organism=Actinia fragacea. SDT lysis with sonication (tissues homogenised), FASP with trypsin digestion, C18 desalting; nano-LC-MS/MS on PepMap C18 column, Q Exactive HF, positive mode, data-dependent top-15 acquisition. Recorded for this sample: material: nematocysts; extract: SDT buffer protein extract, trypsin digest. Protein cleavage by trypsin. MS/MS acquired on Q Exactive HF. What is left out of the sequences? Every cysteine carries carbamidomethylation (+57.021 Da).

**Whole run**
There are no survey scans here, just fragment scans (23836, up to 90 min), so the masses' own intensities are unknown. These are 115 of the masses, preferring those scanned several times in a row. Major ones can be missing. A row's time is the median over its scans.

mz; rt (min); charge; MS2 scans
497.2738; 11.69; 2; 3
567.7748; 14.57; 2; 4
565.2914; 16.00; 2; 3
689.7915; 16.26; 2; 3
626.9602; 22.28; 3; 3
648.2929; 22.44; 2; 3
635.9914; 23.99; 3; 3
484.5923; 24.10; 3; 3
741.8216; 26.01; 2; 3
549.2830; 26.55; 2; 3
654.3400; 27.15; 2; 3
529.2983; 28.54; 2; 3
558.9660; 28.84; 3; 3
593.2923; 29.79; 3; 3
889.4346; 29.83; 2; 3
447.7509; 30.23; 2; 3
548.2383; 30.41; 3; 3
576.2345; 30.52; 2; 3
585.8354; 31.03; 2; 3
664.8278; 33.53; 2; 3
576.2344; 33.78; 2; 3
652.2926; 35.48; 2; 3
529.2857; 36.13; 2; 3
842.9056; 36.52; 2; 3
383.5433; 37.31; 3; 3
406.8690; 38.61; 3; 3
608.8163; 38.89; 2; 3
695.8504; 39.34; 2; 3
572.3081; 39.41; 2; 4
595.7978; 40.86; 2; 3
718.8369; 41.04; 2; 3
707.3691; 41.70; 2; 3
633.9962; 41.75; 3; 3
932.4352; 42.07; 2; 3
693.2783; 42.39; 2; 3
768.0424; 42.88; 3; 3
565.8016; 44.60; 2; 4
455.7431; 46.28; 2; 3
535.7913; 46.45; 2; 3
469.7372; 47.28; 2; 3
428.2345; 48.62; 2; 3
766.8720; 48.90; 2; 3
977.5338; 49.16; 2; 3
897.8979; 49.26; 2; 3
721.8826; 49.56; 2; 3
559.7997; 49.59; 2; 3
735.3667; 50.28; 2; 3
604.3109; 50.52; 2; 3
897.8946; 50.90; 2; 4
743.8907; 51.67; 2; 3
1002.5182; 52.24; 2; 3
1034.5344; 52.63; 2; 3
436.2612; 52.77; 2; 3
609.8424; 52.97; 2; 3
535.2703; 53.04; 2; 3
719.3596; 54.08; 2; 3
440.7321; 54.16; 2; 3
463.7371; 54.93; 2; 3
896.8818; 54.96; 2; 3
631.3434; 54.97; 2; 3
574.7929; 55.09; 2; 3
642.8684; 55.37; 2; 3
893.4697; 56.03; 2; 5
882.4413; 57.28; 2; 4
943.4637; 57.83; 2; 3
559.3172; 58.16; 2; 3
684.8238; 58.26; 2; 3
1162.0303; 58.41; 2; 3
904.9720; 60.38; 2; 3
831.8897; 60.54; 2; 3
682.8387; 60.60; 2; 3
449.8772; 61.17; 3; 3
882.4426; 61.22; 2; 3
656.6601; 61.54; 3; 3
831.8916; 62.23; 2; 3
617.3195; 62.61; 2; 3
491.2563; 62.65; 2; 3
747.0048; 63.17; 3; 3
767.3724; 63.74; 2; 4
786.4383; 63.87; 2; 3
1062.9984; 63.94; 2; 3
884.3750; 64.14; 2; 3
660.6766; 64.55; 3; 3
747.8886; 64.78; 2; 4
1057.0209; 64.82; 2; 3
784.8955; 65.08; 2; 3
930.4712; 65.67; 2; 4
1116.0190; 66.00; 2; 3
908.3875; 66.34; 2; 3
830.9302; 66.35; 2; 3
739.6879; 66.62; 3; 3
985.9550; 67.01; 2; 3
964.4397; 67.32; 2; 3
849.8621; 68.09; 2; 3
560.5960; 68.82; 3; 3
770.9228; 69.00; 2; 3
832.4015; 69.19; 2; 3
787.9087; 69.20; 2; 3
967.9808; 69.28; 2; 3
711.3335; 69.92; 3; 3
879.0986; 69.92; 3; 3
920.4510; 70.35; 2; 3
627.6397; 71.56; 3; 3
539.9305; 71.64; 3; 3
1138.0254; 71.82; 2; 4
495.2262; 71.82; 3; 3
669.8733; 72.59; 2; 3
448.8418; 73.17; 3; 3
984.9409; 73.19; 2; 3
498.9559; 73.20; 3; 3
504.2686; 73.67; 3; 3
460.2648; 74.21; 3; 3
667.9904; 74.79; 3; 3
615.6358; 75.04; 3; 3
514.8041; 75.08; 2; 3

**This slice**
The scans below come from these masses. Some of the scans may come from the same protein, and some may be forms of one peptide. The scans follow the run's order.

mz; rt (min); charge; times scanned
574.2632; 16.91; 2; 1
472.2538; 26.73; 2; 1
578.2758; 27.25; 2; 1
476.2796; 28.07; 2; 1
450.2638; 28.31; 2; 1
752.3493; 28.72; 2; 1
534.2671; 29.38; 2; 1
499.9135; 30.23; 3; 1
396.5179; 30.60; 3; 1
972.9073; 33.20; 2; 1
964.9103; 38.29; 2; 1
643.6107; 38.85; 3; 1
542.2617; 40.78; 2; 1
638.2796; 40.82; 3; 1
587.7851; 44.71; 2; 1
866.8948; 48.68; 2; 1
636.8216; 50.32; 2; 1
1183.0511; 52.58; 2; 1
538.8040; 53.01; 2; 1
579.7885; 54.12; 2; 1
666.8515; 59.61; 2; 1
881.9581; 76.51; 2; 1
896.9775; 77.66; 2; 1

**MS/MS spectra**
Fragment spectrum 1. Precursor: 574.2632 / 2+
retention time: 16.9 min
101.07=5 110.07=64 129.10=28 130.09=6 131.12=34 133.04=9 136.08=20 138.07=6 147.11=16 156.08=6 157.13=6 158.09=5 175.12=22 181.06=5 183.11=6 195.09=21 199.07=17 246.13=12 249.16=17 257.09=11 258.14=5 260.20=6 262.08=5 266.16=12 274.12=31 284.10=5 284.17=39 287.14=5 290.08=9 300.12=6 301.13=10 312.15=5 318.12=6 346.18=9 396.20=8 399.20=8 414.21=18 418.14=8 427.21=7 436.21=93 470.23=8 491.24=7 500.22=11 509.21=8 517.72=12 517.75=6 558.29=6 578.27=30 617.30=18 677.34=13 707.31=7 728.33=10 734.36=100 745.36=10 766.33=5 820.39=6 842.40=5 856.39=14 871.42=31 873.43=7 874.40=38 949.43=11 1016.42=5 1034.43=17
Fragment assignments:
y(1) +K: 147.11
y(2) +H: 284.17
y(3) +D: 399.20
y(4) +A: 470.23
y(5) +F: 617.30
y(6) +Q: 745.36
y(7) +E: 874.40
y(8) +C: 1034.43
y(8)^2: 517.72
b(2) +LC: 274.12
y(1)-H2O: 129.10
y(1)-NH3: 130.09
y(2)-H2O: 266.16
y(6)-NH3: 728.33
y(7)-H2O: 856.39
y(8)-H2O: 1016.42
y(8)-NH3^2: 509.21
a(2): 246.13
CEQ internal: 418.14
Imm-Q: 101.07
Imm-H: 110.07
Imm-C(cam): 133.04
Peptide: LCEQFADHK (99%)

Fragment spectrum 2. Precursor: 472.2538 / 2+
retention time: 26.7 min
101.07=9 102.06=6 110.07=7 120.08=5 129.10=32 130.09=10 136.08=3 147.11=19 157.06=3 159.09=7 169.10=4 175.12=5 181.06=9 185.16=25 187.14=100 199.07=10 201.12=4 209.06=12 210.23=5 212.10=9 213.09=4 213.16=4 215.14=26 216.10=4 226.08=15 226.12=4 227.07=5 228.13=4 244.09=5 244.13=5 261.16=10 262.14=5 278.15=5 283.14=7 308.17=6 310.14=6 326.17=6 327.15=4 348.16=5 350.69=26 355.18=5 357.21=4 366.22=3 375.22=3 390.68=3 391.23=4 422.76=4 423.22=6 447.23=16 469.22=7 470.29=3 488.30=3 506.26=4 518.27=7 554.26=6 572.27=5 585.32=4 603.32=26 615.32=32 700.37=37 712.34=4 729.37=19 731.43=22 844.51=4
Fragment assignments:
y(1) +K: 147.11
y(2) +N: 261.16
y(3) +W: 447.23
y(4) +A: 518.27
y(5) +P: 615.32
y(5)^2: 308.17
y(6) +N: 729.37
b(2) +TL: 215.14
y(1)-H2O: 129.10
y(1)-NH3: 130.09
y(2)-NH3: 244.13
y(6)-NH3: 712.34
a(2): 187.14
NPA internal: 283.14
PAW internal: 355.18
NPAW internal: 469.22
Imm-W: 159.09
Peptide: TLNPAWNK (99%)

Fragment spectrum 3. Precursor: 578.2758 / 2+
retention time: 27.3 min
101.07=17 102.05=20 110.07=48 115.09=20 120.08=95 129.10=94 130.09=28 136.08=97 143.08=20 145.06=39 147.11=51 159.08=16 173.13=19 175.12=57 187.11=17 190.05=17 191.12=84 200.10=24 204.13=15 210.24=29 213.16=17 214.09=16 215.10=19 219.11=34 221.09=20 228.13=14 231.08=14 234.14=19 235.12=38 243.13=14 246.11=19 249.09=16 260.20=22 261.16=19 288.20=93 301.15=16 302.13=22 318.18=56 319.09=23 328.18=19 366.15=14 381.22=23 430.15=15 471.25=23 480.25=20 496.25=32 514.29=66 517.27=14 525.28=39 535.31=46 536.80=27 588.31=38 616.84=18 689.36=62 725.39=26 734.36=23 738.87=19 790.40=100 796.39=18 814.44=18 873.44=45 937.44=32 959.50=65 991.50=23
Fragment assignments:
y(1) +R: 175.12
y(2) +L: 288.20
y(4) +ND: 517.27
y(5) +A: 588.31
y(6) +T: 689.36
y(7) +T: 790.40
y(8) +M[Oxidation]: 937.44
b(2) +AF: 219.11
b(3) +M[Oxidation]: 366.15
y(8)-CH4SO: 873.44
a(2): 191.12
Imm-F: 120.08
Peptide: AFM[Oxidation]TTANDLR (99%)

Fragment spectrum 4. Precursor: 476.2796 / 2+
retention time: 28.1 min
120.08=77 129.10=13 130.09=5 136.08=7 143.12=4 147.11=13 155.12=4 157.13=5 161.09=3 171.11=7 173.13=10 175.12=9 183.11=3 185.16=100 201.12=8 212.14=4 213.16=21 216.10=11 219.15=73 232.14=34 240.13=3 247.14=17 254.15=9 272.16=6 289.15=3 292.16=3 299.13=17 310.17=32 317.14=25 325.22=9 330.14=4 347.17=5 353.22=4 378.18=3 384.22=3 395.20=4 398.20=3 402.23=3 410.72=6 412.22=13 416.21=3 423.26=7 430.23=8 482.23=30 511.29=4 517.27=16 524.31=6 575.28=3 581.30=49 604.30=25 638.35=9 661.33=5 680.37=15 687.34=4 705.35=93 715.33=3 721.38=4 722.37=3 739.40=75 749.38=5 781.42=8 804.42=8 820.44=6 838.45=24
Fragment assignments:
y(1) +K: 147.11
y(2) +Y: 310.17
y(3) +I: 423.26
y(4) +T: 524.31
y(5) +N: 638.35
y(6) +T: 739.40
b(2) +LV: 213.16
y(1)-H2O: 129.10
y(1)-NH3: 130.09
y(2)-H2O: 292.16
y(6)-H2O: 721.38
y(6)-NH3: 722.37
b(5)-H2O: 511.29
a(2): 185.16
TNT-H2O internal: 299.13
TNT internal: 317.14
VTNT internal: 416.21
TNTI internal: 430.23
Imm-Y: 136.08
Peptide: LVTNTIYK (99%)

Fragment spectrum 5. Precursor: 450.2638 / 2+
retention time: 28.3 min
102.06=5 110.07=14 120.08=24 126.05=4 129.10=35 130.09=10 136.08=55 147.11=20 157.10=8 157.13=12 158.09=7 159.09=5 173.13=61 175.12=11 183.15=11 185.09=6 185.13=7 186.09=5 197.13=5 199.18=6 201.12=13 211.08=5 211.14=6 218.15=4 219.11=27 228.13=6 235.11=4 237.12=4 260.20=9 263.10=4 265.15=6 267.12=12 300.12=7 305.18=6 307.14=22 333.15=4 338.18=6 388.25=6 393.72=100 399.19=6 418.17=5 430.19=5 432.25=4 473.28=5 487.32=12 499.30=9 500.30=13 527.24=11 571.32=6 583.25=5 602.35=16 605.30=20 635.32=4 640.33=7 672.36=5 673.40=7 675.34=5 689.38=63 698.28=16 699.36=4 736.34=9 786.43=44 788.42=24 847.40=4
Fragment assignments:
y(1) +K: 147.11
y(2) +L: 260.20
y(3) +Q: 388.25
y(4) +V: 487.32
y(5) +D: 602.35
y(6) +S: 689.38
y(7) +P: 786.43
y(7)^2: 393.72
b(2) +IP: 211.14
b(6): 640.33
y(1)-H2O: 129.10
y(1)-NH3: 130.09
a(2): 183.15
PSD internal: 300.12
PSDV internal: 399.19
SDVQ internal: 430.19
PSDVQ internal: 527.24
Peptide: IPSDVQLK (99%)

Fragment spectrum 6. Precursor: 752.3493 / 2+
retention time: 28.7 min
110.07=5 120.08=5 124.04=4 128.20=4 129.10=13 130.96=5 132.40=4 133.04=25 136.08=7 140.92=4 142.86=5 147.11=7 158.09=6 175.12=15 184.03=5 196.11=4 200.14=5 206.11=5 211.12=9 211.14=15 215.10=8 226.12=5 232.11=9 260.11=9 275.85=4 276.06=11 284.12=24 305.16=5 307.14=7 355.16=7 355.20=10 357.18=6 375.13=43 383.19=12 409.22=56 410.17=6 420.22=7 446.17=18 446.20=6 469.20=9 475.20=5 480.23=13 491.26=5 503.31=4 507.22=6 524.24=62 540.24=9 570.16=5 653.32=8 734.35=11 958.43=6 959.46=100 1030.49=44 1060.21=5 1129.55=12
Fragment assignments:
y(1) +K: 147.11
y(2) +C: 307.14
y(3) +L: 420.22
y(4) +A: 491.26
y(6) +NE: 734.35
y(8) +PQ: 959.46
y(8)^2: 480.23
y(9) +A: 1030.49
y(10) +V: 1129.55
b(2) +VD: 215.10
b(3) +C: 375.13
y(1)-H2O: 129.10
DCVA internal: 446.17
PQNE internal: 469.20
PQNEA internal: 540.24
PQNEAL internal: 653.32
Imm-C(cam): 133.04
Peptide: VDCVAPQNEALCK (99%)

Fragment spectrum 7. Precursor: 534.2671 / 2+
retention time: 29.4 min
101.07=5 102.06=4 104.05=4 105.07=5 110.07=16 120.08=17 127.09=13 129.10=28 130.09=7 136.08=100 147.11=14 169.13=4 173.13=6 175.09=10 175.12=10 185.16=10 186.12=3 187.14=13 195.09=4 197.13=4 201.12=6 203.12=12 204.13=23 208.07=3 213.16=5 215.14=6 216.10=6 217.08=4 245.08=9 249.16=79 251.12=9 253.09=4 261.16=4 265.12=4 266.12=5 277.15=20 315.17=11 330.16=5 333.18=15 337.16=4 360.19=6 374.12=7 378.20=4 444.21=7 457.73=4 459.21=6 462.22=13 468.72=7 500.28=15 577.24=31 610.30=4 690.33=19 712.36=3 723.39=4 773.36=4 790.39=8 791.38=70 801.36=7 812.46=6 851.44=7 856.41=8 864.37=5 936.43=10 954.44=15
Fragment assignments:
y(1) +K: 147.11
y(2) +G: 204.13
y(3) +E: 333.18
y(4) +E: 462.22
y(5) +D: 577.24
y(6) +I: 690.33
y(7) +T: 791.38
y(8) +Y: 954.44
b(2) +LY: 277.15
b(3) +T: 378.20
y(1)-H2O: 129.10
y(1)-NH3: 130.09
y(2)-H2O: 186.12
y(3)-H2O: 315.17
y(4)-H2O: 444.21
y(7)-H2O: 773.36
y(8)-H2O: 936.43
y(8)-H2O^2: 468.72
b(3)-H2O: 360.19
a(2): 249.16
TI-CO internal: 187.14
TI-H2O internal: 197.13
TI internal: 215.14
DE-CO internal: 217.08
DE internal: 245.08
YT internal: 265.12
TID internal: 330.16
DEE internal: 374.12
TIDE internal: 459.21
Imm-E: 102.06
Imm-Y: 136.08
Peptide: LYTIDEEGK (99%)

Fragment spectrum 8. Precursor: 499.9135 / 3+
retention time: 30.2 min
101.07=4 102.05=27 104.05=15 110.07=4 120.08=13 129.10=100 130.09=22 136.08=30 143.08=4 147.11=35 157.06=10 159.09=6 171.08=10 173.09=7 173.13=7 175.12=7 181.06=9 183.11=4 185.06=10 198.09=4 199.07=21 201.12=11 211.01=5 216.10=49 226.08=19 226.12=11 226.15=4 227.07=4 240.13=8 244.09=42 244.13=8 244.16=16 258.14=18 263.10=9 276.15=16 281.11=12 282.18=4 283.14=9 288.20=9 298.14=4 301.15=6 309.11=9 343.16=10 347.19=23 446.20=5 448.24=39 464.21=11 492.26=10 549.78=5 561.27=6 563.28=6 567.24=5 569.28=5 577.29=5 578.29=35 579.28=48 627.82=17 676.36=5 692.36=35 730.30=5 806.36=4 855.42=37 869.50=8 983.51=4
Fragment assignments:
y(1) +K: 147.11
y(2) +E: 276.15
y(3) +A: 347.19
y(4) +T: 448.24
y(5) +M: 579.28
y(6) +L: 692.36
y(7) +Y: 855.42
y(8) +K: 983.51
y(8)^2: 492.26
y(9)^2 +D: 549.78
y(10)^2 +G: 578.29
y(11)^2 +V: 627.82
b(2) +NE: 244.09
b(3) +V: 343.16
b(7): 806.36
y(1)-H2O: 129.10
y(1)-NH3: 130.09
y(2)-H2O: 258.14
y(5)-H2O: 561.27
y(10)-H2O^2: 569.28
b(2)-H2O: 226.08
b(2)-NH3: 227.07
a(2): 216.10
TA internal: 173.09
DK internal: 244.13
GDK internal: 301.15
GDKY internal: 464.21
Imm-E: 102.05
Imm-M: 104.05
Imm-Y: 136.08
Peptide: NEVGDKYLMTAEK (99%)

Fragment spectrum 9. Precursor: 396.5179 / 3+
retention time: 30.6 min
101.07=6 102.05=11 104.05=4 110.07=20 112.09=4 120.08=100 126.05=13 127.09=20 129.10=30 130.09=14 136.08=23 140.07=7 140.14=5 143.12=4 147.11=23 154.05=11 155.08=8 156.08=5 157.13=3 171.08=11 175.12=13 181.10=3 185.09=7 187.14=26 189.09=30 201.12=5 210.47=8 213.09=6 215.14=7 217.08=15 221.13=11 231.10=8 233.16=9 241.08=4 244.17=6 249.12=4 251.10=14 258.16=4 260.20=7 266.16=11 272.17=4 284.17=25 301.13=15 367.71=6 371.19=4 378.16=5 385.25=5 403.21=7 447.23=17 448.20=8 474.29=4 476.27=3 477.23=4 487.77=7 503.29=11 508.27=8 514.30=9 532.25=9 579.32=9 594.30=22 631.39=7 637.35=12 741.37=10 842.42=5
Fragment assignments:
y(1) +K: 147.11
y(2) +H: 284.17
y(3) +Y: 447.23
y(4) +F: 594.30
y(5) +F: 741.37
y(5)^2: 371.19
y(6) +T: 842.42
b(2) +SE: 217.08
y(1)-H2O: 129.10
y(1)-NH3: 130.09
y(2)-H2O: 266.16
y(7)-H2O^2: 477.23
a(2): 189.09
ET-H2O internal: 213.09
TF-CO internal: 221.13
ET internal: 231.10
TF internal: 249.12
YH internal: 301.13
ETF internal: 378.16
FYH internal: 448.20
Imm-E: 102.05
Imm-H: 110.07
Imm-F: 120.08
Imm-Y: 136.08
Peptide: SEETFFYHK (99%)

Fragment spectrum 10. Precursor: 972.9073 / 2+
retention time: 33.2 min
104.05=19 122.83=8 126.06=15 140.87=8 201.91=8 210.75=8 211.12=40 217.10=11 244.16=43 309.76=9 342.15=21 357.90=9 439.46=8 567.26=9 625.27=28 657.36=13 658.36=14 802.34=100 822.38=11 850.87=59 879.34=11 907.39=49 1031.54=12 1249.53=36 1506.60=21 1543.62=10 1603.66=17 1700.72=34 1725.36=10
Fragment assignments:
y(2) +PK: 244.16
y(4) +CY: 567.26
y(7) +PSA: 822.38
y(11): 1249.53
y(11)^2: 625.27
y(13) +PC: 1506.60
y(14) +P: 1603.66
y(14)^2: 802.34
y(15) +P: 1700.72
y(15)^2: 850.87
y(16)^2 +P[Oxidation]: 907.39
b(3) +MP[Oxidation]P: 342.15
a(2): 217.10
Imm-M: 104.05
Peptide: MP[Oxidation]PPPCPP[Oxidation]GCPSACYPK (35%)

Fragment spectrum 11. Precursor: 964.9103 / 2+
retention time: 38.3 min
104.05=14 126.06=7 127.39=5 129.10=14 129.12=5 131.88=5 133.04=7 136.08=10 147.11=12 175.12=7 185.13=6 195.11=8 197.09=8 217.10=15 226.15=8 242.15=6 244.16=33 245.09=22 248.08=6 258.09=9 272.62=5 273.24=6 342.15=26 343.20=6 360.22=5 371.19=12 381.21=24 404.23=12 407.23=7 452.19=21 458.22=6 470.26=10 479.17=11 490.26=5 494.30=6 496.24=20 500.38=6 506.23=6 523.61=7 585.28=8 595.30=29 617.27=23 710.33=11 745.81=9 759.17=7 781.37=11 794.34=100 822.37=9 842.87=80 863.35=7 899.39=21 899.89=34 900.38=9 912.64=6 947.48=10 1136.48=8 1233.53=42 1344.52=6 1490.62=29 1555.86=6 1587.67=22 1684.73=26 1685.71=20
Fragment assignments:
y(1) +K: 147.11
y(2) +P: 244.16
y(3) +Y: 407.23
y(7): 822.37
y(10) +PGC: 1136.48
y(11) +P: 1233.53
y(11)^2: 617.27
y(13) +PC: 1490.62
y(13)^2: 745.81
y(14) +P: 1587.67
y(14)^2: 794.34
y(15) +P: 1684.73
y(15)^2: 842.87
b(2) +M[Oxidation]P: 245.09
b(3) +P: 342.15
y(1)-H2O: 129.10
y(2)-H2O: 226.15
a(2): 217.10
PP internal: 195.11
PC internal: 258.09
PPPC internal: 452.19
Imm-M: 104.05
Imm-C(cam): 133.04
Imm-Y: 136.08
Peptide: M[Oxidation]PPPPCPPGCPSACYPK (98%)

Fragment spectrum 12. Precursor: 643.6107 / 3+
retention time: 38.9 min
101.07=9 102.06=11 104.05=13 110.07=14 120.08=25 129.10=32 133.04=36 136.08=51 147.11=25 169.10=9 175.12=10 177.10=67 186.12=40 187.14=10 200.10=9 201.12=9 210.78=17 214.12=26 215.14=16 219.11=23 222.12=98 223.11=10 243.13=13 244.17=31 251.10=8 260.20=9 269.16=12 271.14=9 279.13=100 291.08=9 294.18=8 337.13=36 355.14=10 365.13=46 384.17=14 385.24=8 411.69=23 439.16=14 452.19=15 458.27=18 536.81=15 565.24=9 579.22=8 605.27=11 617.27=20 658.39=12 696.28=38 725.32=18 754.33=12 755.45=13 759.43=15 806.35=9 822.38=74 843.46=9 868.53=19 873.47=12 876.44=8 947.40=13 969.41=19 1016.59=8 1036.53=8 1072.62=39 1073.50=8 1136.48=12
Same neutral mass as scan 11, in a different charge state. Shared peaks include scan 11's y(1), y(2), y(7), y(10) and y(11)^2.
Fragment assignments:
y(1) +K: 147.11
y(2) +P: 244.17
y(6): 725.32
y(7) +P: 822.38
y(7)^2: 411.69
y(10) +PGC: 1136.48
y(11)^2 +P: 617.27
b(6): 696.28
b(9) +PPG: 947.40
y(1)-H2O: 129.10
PPC internal: 355.14
PPPC internal: 452.19
PSACY internal: 579.22
Imm-M: 104.05
Imm-C(cam): 133.04
Imm-Y: 136.08
Peptide: M[Oxidation]PPPPCPPGCPSACYPK (90%)
Likely also present: YSYNTSLPVSR [z=2] - y(1) 175.12, b(2) 251.10, y(4) 458.27, y(6) 658.39, y(7) 759.43, y(8) 873.47, y(9) 1036.53

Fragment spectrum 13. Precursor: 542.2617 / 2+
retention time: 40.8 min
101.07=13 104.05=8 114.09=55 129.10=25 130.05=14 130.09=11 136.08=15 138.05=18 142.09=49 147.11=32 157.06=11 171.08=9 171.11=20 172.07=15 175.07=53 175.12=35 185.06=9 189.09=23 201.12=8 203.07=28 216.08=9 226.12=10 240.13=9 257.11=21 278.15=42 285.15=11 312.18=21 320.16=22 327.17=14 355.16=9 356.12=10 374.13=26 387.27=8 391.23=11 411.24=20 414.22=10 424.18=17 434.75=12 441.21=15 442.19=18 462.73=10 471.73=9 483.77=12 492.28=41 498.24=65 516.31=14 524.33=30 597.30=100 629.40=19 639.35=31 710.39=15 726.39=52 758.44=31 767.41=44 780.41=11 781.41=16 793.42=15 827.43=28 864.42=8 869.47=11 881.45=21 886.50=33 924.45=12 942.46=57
Fragment assignments:
y(1) +K: 147.11
y(2) +M: 278.15
y(3) +Y: 441.21
y(4) +G: 498.24
y(5) +V: 597.30
y(6) +I: 710.39
y(7) +G: 767.41
y(8) +N: 881.45
b(2) +DS: 203.07
b(4) +NG: 374.13
y(1)-H2O: 129.10
y(1)-NH3: 130.09
y(8)-NH3: 864.42
b(2)-H2O: 185.06
b(4)-H2O: 356.12
a(2): 175.07
NGI internal: 285.15
VGY internal: 320.16
Imm-M: 104.05
Imm-Y: 136.08
Peptide: DSNGIVGYMK (99%)

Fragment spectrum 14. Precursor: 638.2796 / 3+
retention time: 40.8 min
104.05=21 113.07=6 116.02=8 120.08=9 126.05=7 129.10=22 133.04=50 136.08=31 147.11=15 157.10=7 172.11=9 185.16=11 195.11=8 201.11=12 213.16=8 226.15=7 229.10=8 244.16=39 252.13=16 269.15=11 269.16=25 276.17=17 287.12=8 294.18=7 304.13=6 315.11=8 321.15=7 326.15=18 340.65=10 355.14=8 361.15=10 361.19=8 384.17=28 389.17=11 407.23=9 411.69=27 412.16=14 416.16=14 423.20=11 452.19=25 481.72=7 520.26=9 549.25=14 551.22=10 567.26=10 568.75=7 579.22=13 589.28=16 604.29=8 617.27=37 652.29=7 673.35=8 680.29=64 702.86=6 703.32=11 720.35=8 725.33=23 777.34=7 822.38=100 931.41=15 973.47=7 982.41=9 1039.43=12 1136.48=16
Compared with scan 11, the neutral mass is about 15.99 Da lighter. The peaks in common include scan 11's y(1), y(2), y(3), y(7), y(10) and y(11)^2. Shifted by that mass: that scan's b(2) to 229.10, b(3) to 326.15.
Fragment assignments:
y(1) +K: 147.11
y(2) +P: 244.16
y(3) +Y: 407.23
y(4) +C: 567.26
y(6) +SA: 725.33
y(7) +P: 822.38
y(7)^2: 411.69
y(8) +C: 982.41
y(9) +G: 1039.43
y(10) +P: 1136.48
y(10)^2: 568.75
y(11)^2 +P: 617.27
b(2) +MP: 229.10
b(3) +P: 326.15
b(4) +P: 423.20
b(5) +P: 520.26
b(6) +C: 680.29
b(7) +P: 777.34
b(9) +PG: 931.41
y(1)-H2O: 129.10
y(2)-H2O: 226.15
y(4)-H2O: 549.25
a(2): 201.11
a(6): 652.29
PP internal: 195.11
PPG internal: 252.13
PGC internal: 315.11
PPC internal: 355.14
CPPG internal: 412.16
CPSA internal: 416.16
PPPC internal: 452.19
PSACY internal: 579.22
Imm-M: 104.05
Imm-C(cam): 133.04
Imm-Y: 136.08
Peptide: MPPPPCPPGCPSACYPK (90%); alternatively PMPPPCPPGCPSACYPK (5%)
Two adjacent residues could be the other way round.

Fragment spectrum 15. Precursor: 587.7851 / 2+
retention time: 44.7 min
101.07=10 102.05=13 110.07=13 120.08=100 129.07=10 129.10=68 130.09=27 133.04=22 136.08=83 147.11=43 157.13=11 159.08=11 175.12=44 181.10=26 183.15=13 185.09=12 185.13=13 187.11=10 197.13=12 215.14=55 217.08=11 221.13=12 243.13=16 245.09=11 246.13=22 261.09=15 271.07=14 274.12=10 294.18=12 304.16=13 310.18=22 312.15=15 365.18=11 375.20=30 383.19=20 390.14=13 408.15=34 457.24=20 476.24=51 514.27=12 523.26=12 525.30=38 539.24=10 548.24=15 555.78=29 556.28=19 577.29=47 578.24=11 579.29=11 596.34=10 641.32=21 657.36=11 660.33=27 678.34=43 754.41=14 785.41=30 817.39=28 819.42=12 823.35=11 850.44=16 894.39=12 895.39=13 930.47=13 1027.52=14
Fragment assignments:
y(1) +K: 147.11
y(2) +Y: 310.18
y(3) +F: 457.24
y(5) +TV: 657.36
y(6) +C: 817.39
y(7) +L: 930.47
y(8) +P: 1027.52
y(8)^2: 514.27
b(2) +M[Oxidation]P: 245.09
y(1)-H2O: 129.10
y(1)-NH3: 130.09
b(2)-CH4SO: 181.10
b(3)-CH4SO: 294.18
precursor-CH4SO^2: 555.78
Imm-F: 120.08
Imm-C(cam): 133.04
Imm-Y: 136.08
Peptide: M[Oxidation]PLCTVFYK (99%)

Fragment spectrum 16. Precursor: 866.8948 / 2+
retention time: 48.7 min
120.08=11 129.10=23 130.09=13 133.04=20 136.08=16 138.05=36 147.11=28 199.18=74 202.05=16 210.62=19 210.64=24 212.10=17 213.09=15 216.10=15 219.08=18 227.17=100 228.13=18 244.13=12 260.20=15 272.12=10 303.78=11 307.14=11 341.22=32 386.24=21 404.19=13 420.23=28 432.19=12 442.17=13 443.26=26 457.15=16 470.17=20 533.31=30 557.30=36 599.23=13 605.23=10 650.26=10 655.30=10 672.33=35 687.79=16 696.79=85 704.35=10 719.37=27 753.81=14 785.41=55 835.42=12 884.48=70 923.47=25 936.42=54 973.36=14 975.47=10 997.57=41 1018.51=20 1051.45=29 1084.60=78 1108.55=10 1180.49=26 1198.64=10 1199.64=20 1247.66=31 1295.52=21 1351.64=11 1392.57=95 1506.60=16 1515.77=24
Fragment assignments:
y(1) +K: 147.11
y(2) +I: 260.20
y(3) +C: 420.23
y(4) +L: 533.31
y(6) +GE: 719.37
y(8) +GC: 936.42
y(9) +D: 1051.45
y(10) +E: 1180.49
y(11) +D: 1295.52
y(12) +P: 1392.57
y(12)^2: 696.79
y(13)^2 +N: 753.81
b(2) +IL: 227.17
b(3) +N: 341.22
y(1)-H2O: 129.10
y(1)-NH3: 130.09
y(12)-H2O^2: 687.79
a(2): 199.18
NP internal: 212.10
PD internal: 213.09
LN internal: 228.13
PDED internal: 457.15
Imm-C(cam): 133.04
Peptide: ILNPDEDGCGELCIK (99%)

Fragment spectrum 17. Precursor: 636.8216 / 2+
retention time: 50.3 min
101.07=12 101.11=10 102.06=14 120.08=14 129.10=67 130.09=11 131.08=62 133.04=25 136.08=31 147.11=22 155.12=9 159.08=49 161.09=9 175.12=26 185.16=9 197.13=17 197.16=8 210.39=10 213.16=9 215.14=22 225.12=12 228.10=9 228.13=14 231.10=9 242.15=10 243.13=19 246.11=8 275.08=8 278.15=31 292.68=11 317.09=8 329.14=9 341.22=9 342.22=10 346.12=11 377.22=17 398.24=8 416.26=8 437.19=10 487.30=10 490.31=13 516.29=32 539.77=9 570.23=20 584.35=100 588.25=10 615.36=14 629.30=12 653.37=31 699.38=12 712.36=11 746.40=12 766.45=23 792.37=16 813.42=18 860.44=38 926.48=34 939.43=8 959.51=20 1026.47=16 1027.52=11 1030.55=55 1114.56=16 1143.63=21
Fragment assignments:
y(1) +K: 147.11
y(2) +M: 278.15
y(3) +V: 377.22
y(4) +L: 490.31
y(5) +Y: 653.37
y(6) +I: 766.45
y(7) +C: 926.48
y(8) +T: 1027.52
y(9) +S: 1114.56
b(2) +SA: 159.08
b(3) +S: 246.11
y(1)-H2O: 129.10
y(1)-NH3: 130.09
b(3)-H2O: 228.10
b(4)-H2O: 329.14
a(2): 131.08
CIY internal: 437.19
Imm-K: 101.11
Imm-C(cam): 133.04
Imm-Y: 136.08
Peptide: SASTCIYLVMK (99%)
Likely also present: KLAVNMVPFPR [z=2] - y(1) 175.12, y(4) 516.29, y(5) 615.36, y(6) 746.40, y(7) 860.44, y(8) 959.51, y(9) 1030.55, y(10) 1143.63

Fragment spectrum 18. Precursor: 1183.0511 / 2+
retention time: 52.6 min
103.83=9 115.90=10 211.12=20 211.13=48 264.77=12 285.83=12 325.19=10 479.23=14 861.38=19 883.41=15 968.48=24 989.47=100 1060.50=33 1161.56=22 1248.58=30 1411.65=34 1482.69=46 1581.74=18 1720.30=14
Fragment assignments:
y(4): 479.23
y(10): 989.47
y(11) +A: 1060.50
y(12) +T: 1161.56
y(13) +S: 1248.58
y(14) +Y: 1411.65
y(15) +A: 1482.69
y(16) +V: 1581.74
b(9): 883.41
PVQ internal: 325.19
Peptide: ASEDGPVQVAYSTAPGEGGIMSNK (90%)

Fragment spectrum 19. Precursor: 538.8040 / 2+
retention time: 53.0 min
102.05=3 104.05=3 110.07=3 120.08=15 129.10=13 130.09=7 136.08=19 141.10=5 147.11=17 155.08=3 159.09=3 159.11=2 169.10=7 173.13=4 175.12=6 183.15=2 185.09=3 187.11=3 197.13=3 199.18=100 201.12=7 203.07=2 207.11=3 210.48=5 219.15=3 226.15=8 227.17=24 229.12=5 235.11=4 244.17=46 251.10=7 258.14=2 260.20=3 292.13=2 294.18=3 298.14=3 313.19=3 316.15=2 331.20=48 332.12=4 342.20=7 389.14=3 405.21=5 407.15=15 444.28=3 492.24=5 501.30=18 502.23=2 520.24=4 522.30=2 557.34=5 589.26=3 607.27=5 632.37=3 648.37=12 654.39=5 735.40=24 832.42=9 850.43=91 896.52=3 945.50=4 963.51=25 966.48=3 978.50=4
Fragment assignments:
y(1) +K: 147.11
y(2) +P: 244.17
y(3) +S: 331.20
y(4) +I: 444.28
y(5) +G: 501.30
y(6) +F: 648.37
y(7) +S: 735.40
y(8) +D: 850.43
y(9) +L: 963.51
b(2) +LL: 227.17
b(3) +D: 342.20
y(1)-H2O: 129.10
y(1)-NH3: 130.09
y(2)-H2O: 226.15
y(3)-H2O: 313.19
y(8)-H2O: 832.42
y(9)-H2O: 945.50
a(2): 199.18
IS-CO internal: 173.13
SP internal: 185.09
IS internal: 201.12
DS internal: 203.07
SF-CO internal: 207.11
LD internal: 229.12
SF internal: 235.11
GIS internal: 258.14
SFG internal: 292.13
LDS-H2O internal: 298.14
LDS internal: 316.15
SFGI internal: 405.21
DSFG internal: 407.15
Imm-F: 120.08
Peptide: LLDSFGISPK (99%)

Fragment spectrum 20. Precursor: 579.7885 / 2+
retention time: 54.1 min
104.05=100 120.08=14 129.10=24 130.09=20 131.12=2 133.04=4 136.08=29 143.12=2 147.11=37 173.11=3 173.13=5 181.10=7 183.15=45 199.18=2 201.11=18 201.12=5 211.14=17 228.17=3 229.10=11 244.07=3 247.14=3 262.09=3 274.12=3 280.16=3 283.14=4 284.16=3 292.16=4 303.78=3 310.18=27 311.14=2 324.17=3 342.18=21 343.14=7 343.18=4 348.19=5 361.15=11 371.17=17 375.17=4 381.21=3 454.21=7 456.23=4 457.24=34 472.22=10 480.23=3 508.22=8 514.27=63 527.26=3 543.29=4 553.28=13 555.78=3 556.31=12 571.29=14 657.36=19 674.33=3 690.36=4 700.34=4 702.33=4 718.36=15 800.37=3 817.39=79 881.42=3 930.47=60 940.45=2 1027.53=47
Compared with scan 15, the neutral mass is about 15.99 Da lighter. Shared peaks include scan 15's y(1), y(2), y(3), y(5), y(6), y(7), y(8) and y(8)^2. Moved by the same mass: that scan's b(2) to 229.10.
Fragment assignments:
y(1) +K: 147.11
y(2) +Y: 310.18
y(3) +F: 457.24
y(4) +V: 556.31
y(5) +T: 657.36
y(6) +C: 817.39
y(7) +L: 930.47
y(8) +P: 1027.53
y(8)^2: 514.27
b(2) +MP: 229.10
b(3) +L: 342.18
b(6) +CTV: 702.33
y(1)-H2O: 129.10
y(1)-NH3: 130.09
y(2)-H2O: 292.16
y(6)-NH3: 800.37
b(3)-H2O: 324.17
a(2): 201.11
a(6): 674.33
TV-CO internal: 173.13
PL-CO internal: 183.15
TV internal: 201.12
PL internal: 211.14
CT-H2O internal: 244.07
VF internal: 247.14
CT internal: 262.09
LC internal: 274.12
FY-CO internal: 283.14
FY internal: 311.14
CTV-H2O internal: 343.14
TVF internal: 348.19
CTV internal: 361.15
PLC internal: 371.17
LCT internal: 375.17
PLCT internal: 472.22
CTVF internal: 508.22
PLCTV internal: 571.29
PLCTVF internal: 718.36
Imm-M: 104.05
Imm-F: 120.08
Imm-C(cam): 133.04
Imm-Y: 136.08
Peptide: MPLCTVFYK (99%)

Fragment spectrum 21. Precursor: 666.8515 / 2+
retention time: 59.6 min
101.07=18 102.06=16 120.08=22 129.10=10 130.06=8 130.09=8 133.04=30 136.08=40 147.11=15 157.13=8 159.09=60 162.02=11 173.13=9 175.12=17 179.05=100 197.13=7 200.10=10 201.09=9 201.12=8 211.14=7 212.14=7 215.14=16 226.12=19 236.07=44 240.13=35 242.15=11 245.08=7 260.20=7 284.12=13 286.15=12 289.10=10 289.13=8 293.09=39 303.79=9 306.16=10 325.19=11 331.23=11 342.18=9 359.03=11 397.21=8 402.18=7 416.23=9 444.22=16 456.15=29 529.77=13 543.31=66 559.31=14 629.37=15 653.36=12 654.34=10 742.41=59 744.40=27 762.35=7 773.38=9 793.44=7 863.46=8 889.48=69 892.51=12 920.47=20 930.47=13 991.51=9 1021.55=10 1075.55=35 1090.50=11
Fragment assignments:
y(1) +K: 147.11
y(2) +L: 260.20
y(3) +A: 331.23
y(5) +PD: 543.31
y(7) +AQ: 742.41
y(8) +F: 889.48
y(9) +W: 1075.55
b(4): 444.22
y(1)-H2O: 129.10
y(1)-NH3: 130.09
y(6)-H2O: 653.36
y(6)-NH3: 654.34
y(9)-NH3^2: 529.77
b(3)-H2O: 240.13
a(4): 416.23
PDA internal: 284.12
PDAL internal: 397.21
Imm-Q: 101.07
Imm-F: 120.08
Imm-W: 159.09
Peptide: GTVWFAQPDALK (99%)

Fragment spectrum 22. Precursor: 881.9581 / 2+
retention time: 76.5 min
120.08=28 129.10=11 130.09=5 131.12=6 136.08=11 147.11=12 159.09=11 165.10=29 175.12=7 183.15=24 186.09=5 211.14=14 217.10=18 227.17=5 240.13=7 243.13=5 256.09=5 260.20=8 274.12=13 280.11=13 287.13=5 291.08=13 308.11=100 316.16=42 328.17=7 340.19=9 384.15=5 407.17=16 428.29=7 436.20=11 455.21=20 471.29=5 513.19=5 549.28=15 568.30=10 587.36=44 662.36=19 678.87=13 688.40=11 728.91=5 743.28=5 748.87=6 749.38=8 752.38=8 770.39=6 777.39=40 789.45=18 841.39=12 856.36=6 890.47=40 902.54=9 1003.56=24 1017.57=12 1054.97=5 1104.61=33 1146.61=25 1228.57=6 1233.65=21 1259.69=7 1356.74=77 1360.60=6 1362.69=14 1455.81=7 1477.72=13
Fragment assignments:
y(1) +K: 147.11
y(2) +L: 260.20
y(5) +PMV: 587.36
y(6) +T: 688.40
y(7) +T: 789.45
y(8) +I: 902.54
y(9) +D: 1017.57
y(10) +E: 1146.61
y(11) +I: 1259.69
y(12) +P: 1356.74
y(12)^2: 678.87
y(13) +V: 1455.81
b(2) +FC: 308.11
b(3) +V: 407.17
y(1)-H2O: 129.10
y(1)-NH3: 130.09
a(2): 280.11
PI-CO internal: 183.15
PI internal: 211.14
IE internal: 243.13
PMV internal: 328.17
PIE internal: 340.19
PIED internal: 455.21
PIEDI internal: 568.30
Imm-F: 120.08
Peptide: FCVPIEDITTPMVLK (99%)
Likely also present: GAGTDEETLIDILCTR [z=2] - y(1) 175.12, b(3) 186.09, b(4) 287.13, y(3) 436.20, y(4) 549.28, y(5) 662.36, y(6) 777.39, y(7) 890.47, y(8) 1003.56, y(9) 1104.61, y(10) 1233.65, y(11) 1362.69, y(12) 1477.72

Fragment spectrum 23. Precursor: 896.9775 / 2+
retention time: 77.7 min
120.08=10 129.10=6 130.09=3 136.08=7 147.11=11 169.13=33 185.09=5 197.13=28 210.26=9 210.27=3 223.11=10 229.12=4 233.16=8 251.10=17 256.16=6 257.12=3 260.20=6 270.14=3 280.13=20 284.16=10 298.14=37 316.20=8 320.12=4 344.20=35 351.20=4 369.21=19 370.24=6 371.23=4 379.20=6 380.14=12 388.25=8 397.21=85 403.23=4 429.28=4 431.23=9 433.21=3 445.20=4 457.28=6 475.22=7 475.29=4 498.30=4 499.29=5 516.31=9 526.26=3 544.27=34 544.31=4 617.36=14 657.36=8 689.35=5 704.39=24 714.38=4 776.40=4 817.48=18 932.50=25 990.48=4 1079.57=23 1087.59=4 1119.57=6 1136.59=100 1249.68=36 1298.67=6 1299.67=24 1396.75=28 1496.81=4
Fragment assignments:
y(1) +K: 147.11
y(2) +L: 260.20
y(3) +Q: 388.25
y(4) +Q: 516.31
y(5) +T: 617.36
y(6) +S: 704.39
y(7) +L: 817.48
y(8) +D: 932.50
y(9) +F: 1079.57
y(10) +G: 1136.59
y(11) +L: 1249.68
y(12) +F: 1396.75
b(3) +[Acetyl]-ASP: 298.14
b(4) +V: 397.21
b(5) +F: 544.27
b(6) +L: 657.36
b(7) +G: 714.38
y(1)-H2O: 129.10
y(1)-NH3: 130.09
y(3)-H2O: 370.24
y(3)-NH3: 371.23
y(4)-H2O: 498.30
y(4)-NH3: 499.29
y(10)-NH3: 1119.57
b(3)-H2O: 280.13
b(4)-H2O: 379.20
b(5)-H2O: 526.26
a(3): 270.14
a(4): 369.21
PV-CO internal: 169.13
SP internal: 185.09
PV internal: 197.13
DL internal: 229.12
QQ internal: 257.12
SPV internal: 284.16
GFD internal: 320.12
PVF internal: 344.20
SPVF internal: 431.23
LGFD internal: 433.21
STQQ internal: 445.20
PVFL internal: 457.28
Imm-F: 120.08
Peptide: [Acetyl]-ASPVFLGFDLSTQQLK (99%)

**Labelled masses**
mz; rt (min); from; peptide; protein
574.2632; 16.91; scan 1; LCEQFADHK; Uncharacterized protein LOC116298724 (A0A6P8IBY6)
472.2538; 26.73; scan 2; TLNPAWNK; Multiple C2 and transmembrane domain-containing protein 1-like isoform X1 (A0A6P8HV89)
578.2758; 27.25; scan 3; AFM[Oxidation]TTANDLR; Protein disulfide-isomerase (A0A6P8I7L6)
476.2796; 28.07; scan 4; LVTNTIYK; Multiple C2 and transmembrane domain-containing protein 1-like isoform X1 (A0A6P8HV89)
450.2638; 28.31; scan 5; IPSDVQLK; Multiple C2 and transmembrane domain-containing protein 1-like isoform X1 (A0A6P8HV89)
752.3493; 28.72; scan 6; VDCVAPQNEALCK; Protein disulfide-isomerase (A0A6P8I7L6)
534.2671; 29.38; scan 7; LYTIDEEGK; Uncharacterized protein LOC116298724 (A0A6P8IBY6)
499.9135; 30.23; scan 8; NEVGDKYLMTAEK; Protein disulfide-isomerase (A0A6P8I7L6)
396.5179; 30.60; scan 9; SEETFFYHK; Uncharacterized protein LOC116298724 (A0A6P8IBY6)
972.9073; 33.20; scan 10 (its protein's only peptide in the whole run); MP[Oxidation]PPPCPP[Oxidation]GCPSACYPK (only a guess); Leucine-rich repeat extensin-like protein 3 (A0A6P8I6N5), if the peptide is right (rests on one peptide)
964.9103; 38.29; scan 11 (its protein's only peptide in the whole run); M[Oxidation]PPPPCPPGCPSACYPK; Leucine-rich repeat extensin-like protein 3 (A0A6P8I6N5) (rests on one peptide)
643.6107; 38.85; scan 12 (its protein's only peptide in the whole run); M[Oxidation]PPPPCPPGCPSACYPK; Leucine-rich repeat extensin-like protein 3 (A0A6P8I6N5) (rests on one peptide)
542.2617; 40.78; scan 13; DSNGIVGYMK; Protein disulfide-isomerase (A0A6P8I7L6)
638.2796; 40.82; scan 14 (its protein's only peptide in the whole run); MPPPPCPPGCPSACYPK; Leucine-rich repeat extensin-like protein 3 (A0A6P8I6N5) (rests on one peptide)
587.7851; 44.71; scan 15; M[Oxidation]PLCTVFYK; Protein disulfide-isomerase (A0A6P8I7L6)
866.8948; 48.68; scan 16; ILNPDEDGCGELCIK; long-chain-fatty-acid--CoA ligase (A0A6P8IX26)
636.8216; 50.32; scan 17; SASTCIYLVMK; Uncharacterized protein LOC116298724 (A0A6P8IBY6)
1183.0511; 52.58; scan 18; ASEDGPVQVAYSTAPGEGGIMSNK; Translocon-associated protein subunit beta (A0A6P8IZF9)
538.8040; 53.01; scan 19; LLDSFGISPK; Protein disulfide-isomerase (A0A6P8I7L6)
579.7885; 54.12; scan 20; MPLCTVFYK; Protein disulfide-isomerase (A0A6P8I7L6)
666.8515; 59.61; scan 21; GTVWFAQPDALK; long-chain-fatty-acid--CoA ligase (A0A6P8IX26)
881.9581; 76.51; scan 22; FCVPIEDITTPMVLK; Multiple C2 and transmembrane domain-containing protein 1-like isoform X1 (A0A6P8HV89)
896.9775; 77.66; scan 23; [Acetyl]-ASPVFLGFDLSTQQLK; Xylulose kinase (A0A6P8IWF1)

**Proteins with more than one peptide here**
- Scans 1, 7, 9 and 17: 4 peptides of Uncharacterized protein LOC116298724 (LOC116298724, A0A6P8IBY6, Actinia tenebrosa). These scans cover residues 40-50, 62-70, 76-84 and 146-154 of its 168 residues.
- Scans 2, 4, 5 and 22: 4 peptides of Multiple C2 and transmembrane domain-containing protein 1-like isoform X1 (LOC116295532, A0A6P8HV89, Actinia tenebrosa). These scans cover residues 151-165, 444-459 and 761-768 of its 786 residues.
- Scans 3, 6, 8, 13, 15, 19 and 20: 6 peptides of Protein disulfide-isomerase (LOC116299976, A0A6P8I7L6, Actinia tenebrosa). These scans cover residues 77-89, 906-915, 956-965, 1041-1049, 1092-1101 and 1110-1122 of its 1286 residues.
- Scans 16 and 21: 2 peptides of long-chain-fatty-acid--CoA ligase (LOC116305859, A0A6P8IX26, Actinia tenebrosa). These scans cover residues 52-63 and 213-227 of its 426 residues.